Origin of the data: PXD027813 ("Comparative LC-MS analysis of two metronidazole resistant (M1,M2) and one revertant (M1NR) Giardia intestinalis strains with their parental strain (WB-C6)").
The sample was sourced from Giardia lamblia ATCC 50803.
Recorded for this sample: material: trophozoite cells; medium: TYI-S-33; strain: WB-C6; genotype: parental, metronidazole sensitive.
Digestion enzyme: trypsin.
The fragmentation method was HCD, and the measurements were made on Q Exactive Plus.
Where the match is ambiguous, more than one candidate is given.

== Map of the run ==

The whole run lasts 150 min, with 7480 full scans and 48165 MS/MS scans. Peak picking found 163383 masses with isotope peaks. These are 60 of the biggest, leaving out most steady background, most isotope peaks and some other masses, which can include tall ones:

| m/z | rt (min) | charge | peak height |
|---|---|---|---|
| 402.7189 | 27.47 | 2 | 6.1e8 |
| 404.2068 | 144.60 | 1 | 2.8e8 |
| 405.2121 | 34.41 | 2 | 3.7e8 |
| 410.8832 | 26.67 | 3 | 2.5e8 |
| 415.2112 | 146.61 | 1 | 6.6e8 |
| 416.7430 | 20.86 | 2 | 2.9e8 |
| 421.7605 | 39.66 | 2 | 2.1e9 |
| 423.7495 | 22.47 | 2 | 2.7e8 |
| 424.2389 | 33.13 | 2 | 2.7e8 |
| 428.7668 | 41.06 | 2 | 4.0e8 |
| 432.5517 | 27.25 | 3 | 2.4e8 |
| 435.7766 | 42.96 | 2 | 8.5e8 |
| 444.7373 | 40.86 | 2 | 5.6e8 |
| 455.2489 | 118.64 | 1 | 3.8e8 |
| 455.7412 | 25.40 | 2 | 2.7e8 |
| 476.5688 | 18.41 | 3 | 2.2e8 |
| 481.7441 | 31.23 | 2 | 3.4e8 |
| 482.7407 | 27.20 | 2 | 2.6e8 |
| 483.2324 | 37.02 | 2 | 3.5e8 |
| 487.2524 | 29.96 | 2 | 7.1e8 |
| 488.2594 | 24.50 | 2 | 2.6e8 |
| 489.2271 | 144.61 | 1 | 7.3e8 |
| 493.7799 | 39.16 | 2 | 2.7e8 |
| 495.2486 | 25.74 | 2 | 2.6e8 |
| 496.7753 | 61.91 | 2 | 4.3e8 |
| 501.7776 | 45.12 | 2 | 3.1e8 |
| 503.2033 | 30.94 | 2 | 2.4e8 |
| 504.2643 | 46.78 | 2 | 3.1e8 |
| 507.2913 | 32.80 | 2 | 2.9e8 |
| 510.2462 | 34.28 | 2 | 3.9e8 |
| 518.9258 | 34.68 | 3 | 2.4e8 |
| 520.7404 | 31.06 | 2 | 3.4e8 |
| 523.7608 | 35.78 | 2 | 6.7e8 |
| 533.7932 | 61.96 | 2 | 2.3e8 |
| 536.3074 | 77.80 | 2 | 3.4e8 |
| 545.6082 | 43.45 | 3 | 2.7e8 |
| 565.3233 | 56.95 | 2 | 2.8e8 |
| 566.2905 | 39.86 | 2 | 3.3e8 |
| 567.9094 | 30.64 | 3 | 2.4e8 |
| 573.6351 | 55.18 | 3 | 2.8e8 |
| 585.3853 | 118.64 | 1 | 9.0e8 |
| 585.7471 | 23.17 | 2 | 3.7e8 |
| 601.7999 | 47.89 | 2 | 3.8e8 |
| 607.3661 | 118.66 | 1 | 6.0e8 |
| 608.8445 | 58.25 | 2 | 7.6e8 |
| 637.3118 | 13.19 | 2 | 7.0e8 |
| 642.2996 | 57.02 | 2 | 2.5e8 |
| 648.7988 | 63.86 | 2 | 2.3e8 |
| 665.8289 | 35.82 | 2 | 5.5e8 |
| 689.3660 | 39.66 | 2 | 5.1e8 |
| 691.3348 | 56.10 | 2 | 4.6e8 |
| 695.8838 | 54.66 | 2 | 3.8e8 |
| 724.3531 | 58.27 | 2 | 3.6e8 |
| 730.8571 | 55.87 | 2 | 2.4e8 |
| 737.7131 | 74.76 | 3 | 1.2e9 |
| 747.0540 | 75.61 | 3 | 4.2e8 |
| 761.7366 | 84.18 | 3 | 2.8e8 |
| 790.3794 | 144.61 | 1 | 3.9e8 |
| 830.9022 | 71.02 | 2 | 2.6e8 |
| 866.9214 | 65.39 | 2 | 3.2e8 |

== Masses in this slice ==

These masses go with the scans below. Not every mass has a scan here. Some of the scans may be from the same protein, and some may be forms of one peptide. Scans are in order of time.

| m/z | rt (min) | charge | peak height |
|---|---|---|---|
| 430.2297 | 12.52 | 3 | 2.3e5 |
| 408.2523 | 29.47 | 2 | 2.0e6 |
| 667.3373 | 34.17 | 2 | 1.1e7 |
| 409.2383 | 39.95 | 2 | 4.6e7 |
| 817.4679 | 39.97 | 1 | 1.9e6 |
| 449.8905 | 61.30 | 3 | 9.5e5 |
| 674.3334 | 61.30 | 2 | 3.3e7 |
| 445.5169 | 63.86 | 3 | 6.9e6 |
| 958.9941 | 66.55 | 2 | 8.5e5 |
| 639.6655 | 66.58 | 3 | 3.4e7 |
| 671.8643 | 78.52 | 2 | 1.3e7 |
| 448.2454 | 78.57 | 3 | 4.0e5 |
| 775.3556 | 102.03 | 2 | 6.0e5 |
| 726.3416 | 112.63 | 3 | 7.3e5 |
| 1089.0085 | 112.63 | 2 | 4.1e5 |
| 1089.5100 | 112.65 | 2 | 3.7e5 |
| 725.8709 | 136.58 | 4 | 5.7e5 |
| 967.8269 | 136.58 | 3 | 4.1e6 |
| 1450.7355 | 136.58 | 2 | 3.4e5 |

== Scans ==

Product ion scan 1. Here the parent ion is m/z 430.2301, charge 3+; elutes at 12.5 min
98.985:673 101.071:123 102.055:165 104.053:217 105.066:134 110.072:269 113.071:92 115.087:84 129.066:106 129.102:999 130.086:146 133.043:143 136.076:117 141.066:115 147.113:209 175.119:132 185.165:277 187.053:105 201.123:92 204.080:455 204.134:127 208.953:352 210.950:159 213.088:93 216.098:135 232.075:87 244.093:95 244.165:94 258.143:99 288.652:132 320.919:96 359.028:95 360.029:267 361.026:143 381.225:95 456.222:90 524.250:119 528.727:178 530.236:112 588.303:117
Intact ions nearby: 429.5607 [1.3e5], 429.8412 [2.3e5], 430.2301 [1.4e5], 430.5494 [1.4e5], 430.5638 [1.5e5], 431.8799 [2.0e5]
Ions assigned:
y1 147.113
y4++ 288.652
y8++ 524.250
y9++ 588.303
y1-H2O 129.102
y1-NH3 130.086
y2-H2O 258.143
immonium Q 101.071
immonium E 102.055
Best hit: LKDQLDD(cam)KEK (confidence 0.20) / LKDQLD(cam)DKEK (confidence 0.05) / something unlisted (confidence 0.75)

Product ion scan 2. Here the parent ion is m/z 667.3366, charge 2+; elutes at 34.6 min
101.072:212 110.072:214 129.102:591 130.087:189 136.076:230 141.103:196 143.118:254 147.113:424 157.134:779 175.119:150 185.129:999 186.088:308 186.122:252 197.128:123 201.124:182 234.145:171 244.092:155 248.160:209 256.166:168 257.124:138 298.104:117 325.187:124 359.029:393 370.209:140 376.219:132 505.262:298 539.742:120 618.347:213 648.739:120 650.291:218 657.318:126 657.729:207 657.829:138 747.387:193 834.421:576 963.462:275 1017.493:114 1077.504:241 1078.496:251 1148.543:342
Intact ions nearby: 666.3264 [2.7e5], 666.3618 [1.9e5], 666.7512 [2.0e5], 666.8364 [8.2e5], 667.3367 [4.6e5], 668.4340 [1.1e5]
Ions assigned:
y1 147.113
y2 248.160
y3 376.219
y4 505.262
y5 618.347
y6 747.387
y7 834.421
y8 963.462
y9 1077.504
y10 1148.543
b2 185.129
b3 256.166
b4 370.209
y1-H2O 129.102
y1-NH3 130.087
a2 157.134
precursor-H2O++ 657.829
AN internal 186.088
NE internal 244.092
AAN internal 257.124
immonium Q 101.072
Best hit: LAANESEIEQTK at M+1 (confidence 0.99)

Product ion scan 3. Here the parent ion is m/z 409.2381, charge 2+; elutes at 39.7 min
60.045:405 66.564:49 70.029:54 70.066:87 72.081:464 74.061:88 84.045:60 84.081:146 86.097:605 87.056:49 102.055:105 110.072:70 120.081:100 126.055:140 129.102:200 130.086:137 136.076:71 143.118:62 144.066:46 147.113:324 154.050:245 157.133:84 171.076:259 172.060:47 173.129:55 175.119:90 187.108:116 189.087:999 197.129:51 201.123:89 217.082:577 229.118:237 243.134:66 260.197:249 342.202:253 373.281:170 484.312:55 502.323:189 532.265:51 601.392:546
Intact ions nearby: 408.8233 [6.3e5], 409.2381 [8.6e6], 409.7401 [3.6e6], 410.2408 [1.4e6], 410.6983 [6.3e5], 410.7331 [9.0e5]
Ions assigned:
y1 147.113
y2 260.197
y3 373.281
y4 502.323
y5 601.392
b2 217.082
y1-H2O 129.102
y1-NH3 130.086
y4-H2O 484.312
a1 60.045
a2 189.087
EV-CO internal 201.123
EV internal 229.118
EL internal 243.134
VEL internal 342.202
immonium V 72.081
immonium E-H2O 84.045
immonium K-NH3 84.081
immonium L/I 86.097
immonium E 102.055
Best hit: SEVELLK (confidence 0.99)

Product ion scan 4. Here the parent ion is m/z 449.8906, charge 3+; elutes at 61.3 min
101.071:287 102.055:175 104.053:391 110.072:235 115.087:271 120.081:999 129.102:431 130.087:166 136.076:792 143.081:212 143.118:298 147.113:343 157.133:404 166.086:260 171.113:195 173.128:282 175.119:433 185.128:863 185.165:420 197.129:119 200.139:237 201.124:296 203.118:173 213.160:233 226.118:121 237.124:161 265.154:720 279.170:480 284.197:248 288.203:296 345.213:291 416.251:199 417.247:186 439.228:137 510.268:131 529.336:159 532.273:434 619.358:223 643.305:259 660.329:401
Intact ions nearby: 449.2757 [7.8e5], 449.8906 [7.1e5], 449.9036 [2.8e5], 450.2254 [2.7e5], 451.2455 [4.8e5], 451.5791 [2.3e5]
Ions assigned:
y1 175.119
y2 288.203
y3 417.247
y4 532.273
y5 660.329
b2 143.081
y5-NH3 643.305
a2 115.087
immonium Q 101.071
immonium E 102.055
immonium M 104.053
Best hit: AAEMTALQDEIR (confidence 0.99)

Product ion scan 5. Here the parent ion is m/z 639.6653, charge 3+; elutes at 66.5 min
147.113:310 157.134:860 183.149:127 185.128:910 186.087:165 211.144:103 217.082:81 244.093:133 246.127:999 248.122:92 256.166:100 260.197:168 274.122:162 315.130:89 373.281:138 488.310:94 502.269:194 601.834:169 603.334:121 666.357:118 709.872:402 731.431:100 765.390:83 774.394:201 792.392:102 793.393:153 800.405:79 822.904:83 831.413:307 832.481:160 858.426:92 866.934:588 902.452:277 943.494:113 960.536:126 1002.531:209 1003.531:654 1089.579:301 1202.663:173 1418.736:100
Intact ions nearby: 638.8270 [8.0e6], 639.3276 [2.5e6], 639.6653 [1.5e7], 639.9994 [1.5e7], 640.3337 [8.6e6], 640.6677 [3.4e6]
Ions assigned:
y1 147.113
y2 260.197
y3 373.281
y4 488.310
y5 603.334
y6 731.431
y7 832.481
y8 960.536
y9 1089.579
y10 1202.663
y10++ 601.834
y11++ 666.357
y12 1418.736
y12++ 709.872
y13++ 774.394
y14++ 831.413
y15++ 866.934
y16++ 902.452
b2 185.128
b3 256.166
y13-H2O++ 765.390
y14-NH3++ 822.904
y15-NH3++ 858.426
a2 157.134
AN internal 186.087
ES internal 217.082
NE internal 244.093
ANE internal 315.130
Best hit: LAANESEIEQTKDDLLK (confidence 0.99)

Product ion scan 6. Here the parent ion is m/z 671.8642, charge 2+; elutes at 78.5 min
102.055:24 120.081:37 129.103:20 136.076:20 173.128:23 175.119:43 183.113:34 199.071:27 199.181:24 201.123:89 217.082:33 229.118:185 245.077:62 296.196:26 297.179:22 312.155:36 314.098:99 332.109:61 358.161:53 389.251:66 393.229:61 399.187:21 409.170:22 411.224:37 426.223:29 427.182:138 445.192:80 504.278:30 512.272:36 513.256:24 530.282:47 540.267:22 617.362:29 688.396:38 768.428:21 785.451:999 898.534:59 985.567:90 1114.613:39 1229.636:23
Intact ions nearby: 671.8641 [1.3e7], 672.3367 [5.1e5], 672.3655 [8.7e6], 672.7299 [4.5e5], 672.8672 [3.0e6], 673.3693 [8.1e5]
Ions assigned:
y1 175.119
y3 389.251
y4 504.278
y5 617.362
y6 688.396
y7 785.451
y7++ 393.229
y8 898.534
y9 985.567
y10 1114.613
y11 1229.636
b2 229.118
b3 358.161
b4 445.192
y7-NH3 768.428
b4-H2O 427.182
b5-H2O 540.267
a2 201.123
ES-H2O internal 199.071
ES internal 217.082
DE internal 245.077
DES-H2O internal 314.098
DES internal 332.109
immonium E 102.055
Best hit: LDESLPALDTLR (confidence 0.99)

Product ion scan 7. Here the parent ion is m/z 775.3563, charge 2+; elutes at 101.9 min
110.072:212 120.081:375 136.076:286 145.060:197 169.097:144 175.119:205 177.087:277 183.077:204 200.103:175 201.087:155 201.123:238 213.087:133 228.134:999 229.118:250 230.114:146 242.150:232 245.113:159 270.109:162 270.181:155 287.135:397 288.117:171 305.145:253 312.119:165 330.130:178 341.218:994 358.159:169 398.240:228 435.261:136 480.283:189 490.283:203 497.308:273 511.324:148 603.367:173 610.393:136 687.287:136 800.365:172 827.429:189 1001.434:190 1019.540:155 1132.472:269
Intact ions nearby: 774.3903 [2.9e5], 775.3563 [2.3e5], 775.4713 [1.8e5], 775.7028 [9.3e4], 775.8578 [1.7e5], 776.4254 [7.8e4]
Ions assigned:
y2 177.087
y3 305.145
b2 201.087
b3 330.130
b6 687.287
b7 800.365
b9 1001.434
b10 1132.472
y3-H2O 287.135
y3-NH3 288.117
b2-H2O 183.077
b3-H2O 312.119
ELD internal 358.159
Best hit: EAELDELSNMIQAS (confidence 0.99)

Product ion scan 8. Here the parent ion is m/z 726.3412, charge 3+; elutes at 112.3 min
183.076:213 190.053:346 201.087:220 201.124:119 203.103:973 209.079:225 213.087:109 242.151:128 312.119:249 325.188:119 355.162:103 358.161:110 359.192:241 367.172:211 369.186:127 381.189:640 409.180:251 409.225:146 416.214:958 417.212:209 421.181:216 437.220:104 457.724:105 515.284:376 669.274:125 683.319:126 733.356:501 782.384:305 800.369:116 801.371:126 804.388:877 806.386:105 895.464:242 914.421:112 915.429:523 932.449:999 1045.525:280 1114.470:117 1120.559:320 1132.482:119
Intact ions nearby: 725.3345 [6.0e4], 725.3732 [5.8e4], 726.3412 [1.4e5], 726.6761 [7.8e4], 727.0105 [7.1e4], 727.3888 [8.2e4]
Relative to scan 7, this peptide measures about 627.30 Da heavier. Recurring here: scan 7's b2, b7 and b10. Shifted by that mass: that scan's y2 to 804.388 (y8 here), y3 to 932.449 (y9 here).
Ions assigned:
y3 359.192
y4 416.214
y5 515.284
y7 733.356
y8 804.388
y9 932.449
y10 1045.525
b2 201.087
b7 800.369
b10 1132.482
y9-NH3 915.429
y9-H2O++ 457.724
b2-H2O 183.076
b3-H2O 312.119
b6-H2O 669.274
b10-H2O 1114.470
LS internal 201.124
PD internal 213.087
IQ internal 242.151
ELD internal 358.161
Best hit: EAELDELSNMIQASMVGPDK (confidence 0.90)

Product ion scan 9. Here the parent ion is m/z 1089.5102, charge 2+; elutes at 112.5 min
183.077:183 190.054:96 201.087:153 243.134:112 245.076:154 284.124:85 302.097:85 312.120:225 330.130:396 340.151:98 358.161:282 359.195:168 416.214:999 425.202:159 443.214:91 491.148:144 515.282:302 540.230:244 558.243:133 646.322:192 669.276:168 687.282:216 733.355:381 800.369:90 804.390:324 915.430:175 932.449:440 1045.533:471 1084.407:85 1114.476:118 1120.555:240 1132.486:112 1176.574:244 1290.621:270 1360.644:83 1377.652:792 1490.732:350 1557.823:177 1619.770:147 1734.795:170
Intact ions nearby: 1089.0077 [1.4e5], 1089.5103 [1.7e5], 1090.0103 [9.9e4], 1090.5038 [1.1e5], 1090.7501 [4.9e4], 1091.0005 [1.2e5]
Ions assigned:
y3 359.195
y4 416.214
y5 515.282
y6 646.322
y7 733.355
y8 804.390
y9 932.449
y10 1045.533
y11 1176.574
y12 1290.621
y13 1377.652
y14 1490.732
y15 1619.770
y16 1734.795
b2 201.087
b3 330.130
b4 443.214
b5 558.243
b6 687.282
b7 800.369
b10 1132.486
y9-NH3 915.430
b2-H2O 183.077
b3-H2O 312.120
b4-H2O 425.202
b5-H2O 540.230
b6-H2O 669.276
b10-H2O 1114.476
EL internal 243.134
DE internal 245.076
ELD-H2O internal 340.151
ELD internal 358.161
Best hit: EAELDELSNMIQASMVGPDK at M+1 (confidence 0.99)

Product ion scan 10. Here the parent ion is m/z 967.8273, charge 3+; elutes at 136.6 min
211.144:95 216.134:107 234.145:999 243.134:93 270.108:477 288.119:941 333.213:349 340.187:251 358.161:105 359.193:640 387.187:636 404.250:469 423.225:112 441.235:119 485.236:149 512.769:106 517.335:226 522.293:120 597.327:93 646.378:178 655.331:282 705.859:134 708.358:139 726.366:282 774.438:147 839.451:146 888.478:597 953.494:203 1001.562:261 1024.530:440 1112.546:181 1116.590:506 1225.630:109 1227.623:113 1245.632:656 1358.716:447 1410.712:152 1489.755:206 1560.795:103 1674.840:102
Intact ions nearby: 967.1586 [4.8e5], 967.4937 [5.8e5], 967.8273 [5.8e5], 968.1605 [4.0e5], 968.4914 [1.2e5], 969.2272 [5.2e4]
Ions assigned:
y2 234.145
y3 333.213
y4 404.250
y5 517.335
y6 646.378
y7 774.438
y8 888.478
y9 1001.562
y10 1116.590
y11 1245.632
y12 1358.716
y13 1489.755
y14 1560.795
y15 1674.840
b3 288.119
b4 387.187
b6 597.327
b7 726.366
b11 1112.546
b12 1225.630
b14 1410.712
y2-H2O 216.134
y11-H2O 1227.623
b3-H2O 270.108
b7-H2O 708.358
a4 359.193
PI internal 211.144
IE internal 243.134
PIE internal 340.187
LED internal 358.161
PIET internal 441.235
INQE internal 485.236
PIETVD internal 655.331
Best hit: ATDVPIETVDALNAMLEDINQELAVSK at M+2 (confidence 0.99)

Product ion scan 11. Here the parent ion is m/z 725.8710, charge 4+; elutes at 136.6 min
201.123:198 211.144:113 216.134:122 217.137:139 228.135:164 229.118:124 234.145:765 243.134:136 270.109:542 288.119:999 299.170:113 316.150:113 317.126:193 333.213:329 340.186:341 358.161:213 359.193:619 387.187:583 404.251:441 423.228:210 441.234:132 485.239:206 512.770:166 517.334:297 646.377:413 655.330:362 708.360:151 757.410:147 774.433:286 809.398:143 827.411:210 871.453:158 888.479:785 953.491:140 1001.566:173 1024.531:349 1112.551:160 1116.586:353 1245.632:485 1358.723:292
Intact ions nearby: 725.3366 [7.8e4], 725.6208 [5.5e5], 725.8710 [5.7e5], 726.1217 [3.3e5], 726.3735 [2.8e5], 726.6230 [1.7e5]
Ions assigned:
y2 234.145
y3 333.213
y4 404.251
y5 517.334
y6 646.377
y7 774.433
y8 888.479
y9 1001.566
y10 1116.586
y11 1245.632
y12 1358.723
b3 288.119
b4 387.187
b8 827.411
b11 1112.551
y2-H2O 216.134
y7-NH3 757.410
y8-NH3 871.453
b3-H2O 270.109
b7-H2O 708.360
b8-H2O 809.398
a4 359.193
TV internal 201.123
PI internal 211.144
LN internal 228.135
DI internal 229.118
IE internal 243.134
ALN internal 299.170
TDV internal 316.150
NAM internal 317.126
PIE internal 340.186
LED internal 358.161
PIET internal 441.234
INQE internal 485.239
PIETVD internal 655.330
Best hit: ATDVPIETVDALNAMLEDINQELAVSK at M+1 (confidence 0.99)

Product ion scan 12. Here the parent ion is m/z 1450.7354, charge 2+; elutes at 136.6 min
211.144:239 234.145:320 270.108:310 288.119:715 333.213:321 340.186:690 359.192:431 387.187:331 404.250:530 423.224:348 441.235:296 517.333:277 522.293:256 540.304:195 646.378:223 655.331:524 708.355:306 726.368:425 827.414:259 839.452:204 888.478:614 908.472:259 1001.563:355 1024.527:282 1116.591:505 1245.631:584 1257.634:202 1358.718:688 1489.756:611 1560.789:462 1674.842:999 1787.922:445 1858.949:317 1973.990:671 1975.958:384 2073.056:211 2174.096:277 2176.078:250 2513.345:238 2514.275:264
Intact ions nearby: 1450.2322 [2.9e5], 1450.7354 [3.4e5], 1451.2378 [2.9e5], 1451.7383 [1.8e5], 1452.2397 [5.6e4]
Ions assigned:
y2 234.145
y3 333.213
y4 404.250
y5 517.333
y6 646.378
y8 888.478
y9 1001.563
y10 1116.591
y11 1245.631
y12 1358.718
y13 1489.756
y14 1560.789
y15 1674.842
y16 1787.922
y17 1858.949
y18 1973.990
y19 2073.056
y20 2174.096
b3 288.119
b4 387.187
b7 726.368
b8 827.414
b3-H2O 270.108
b7-H2O 708.355
b9-H2O 908.472
a4 359.192
PI internal 211.144
PIE internal 340.186
PIET internal 441.235
PIETV internal 540.304
PIETVD internal 655.331
Best hit: ATDVPIETVDALNAMLEDINQELAVSK at M+1 (confidence 0.99)

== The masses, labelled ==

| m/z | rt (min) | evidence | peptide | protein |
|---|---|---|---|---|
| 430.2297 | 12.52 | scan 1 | LKDQLDD(cam)KEK (only a guess) | Axoneme-associated protein GASP-180 (A8BBT5), if the peptide is right |
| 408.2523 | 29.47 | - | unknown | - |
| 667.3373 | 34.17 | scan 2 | LAANESEIEQTK at M+1 | Axoneme-associated protein GASP-180 (A8BBT5) |
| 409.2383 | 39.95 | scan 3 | SEVELLK | Axoneme-associated protein GASP-180 (A8BBT5) |
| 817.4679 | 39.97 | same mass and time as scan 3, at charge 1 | SEVELLK | Axoneme-associated protein GASP-180 (A8BBT5) |
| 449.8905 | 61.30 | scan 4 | AAEMTALQDEIR | Axoneme-associated protein GASP-180 (A8BBT5) |
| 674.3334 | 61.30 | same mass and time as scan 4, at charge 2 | AAEMTALQDEIR | Axoneme-associated protein GASP-180 (A8BBT5) |
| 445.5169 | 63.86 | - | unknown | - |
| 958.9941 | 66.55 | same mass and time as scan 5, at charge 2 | LAANESEIEQTKDDLLK | Axoneme-associated protein GASP-180 (A8BBT5) |
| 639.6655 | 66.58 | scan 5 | LAANESEIEQTKDDLLK | Axoneme-associated protein GASP-180 (A8BBT5) |
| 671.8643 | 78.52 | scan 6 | LDESLPALDTLR | Axoneme-associated protein GASP-180 (A8BBT5) |
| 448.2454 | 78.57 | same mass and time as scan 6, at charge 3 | LDESLPALDTLR | Axoneme-associated protein GASP-180 (A8BBT5) |
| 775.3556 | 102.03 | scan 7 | EAELDELSNMIQAS | Axoneme-associated protein GASP-180 (A8BBT5) |
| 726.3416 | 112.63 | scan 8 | EAELDELSNMIQASMVGPDK | Axoneme-associated protein GASP-180 (A8BBT5) |
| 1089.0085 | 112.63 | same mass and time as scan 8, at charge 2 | EAELDELSNMIQASMVGPDK | Axoneme-associated protein GASP-180 (A8BBT5) |
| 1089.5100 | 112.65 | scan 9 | EAELDELSNMIQASMVGPDK at M+1 | Axoneme-associated protein GASP-180 (A8BBT5) |
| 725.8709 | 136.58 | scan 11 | ATDVPIETVDALNAMLEDINQELAVSK at M+1 | Axoneme-associated protein GASP-180 (A8BBT5) |
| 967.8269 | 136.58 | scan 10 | ATDVPIETVDALNAMLEDINQELAVSK at M+2 | Axoneme-associated protein GASP-180 (A8BBT5) |
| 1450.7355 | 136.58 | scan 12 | ATDVPIETVDALNAMLEDINQELAVSK at M+1 | Axoneme-associated protein GASP-180 (A8BBT5) |

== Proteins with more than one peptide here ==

- Scans 2, 3, 4, 5, 6, 7, 8, 9, 10, 11 and 12: 8 peptides of Axoneme-associated protein GASP-180 (GL50803_0016745, A8BBT5). These scans cover residues 854-872, 893-919, 947-978 and 984-1000 of its 1039 residues. Scan 1 may belong here too.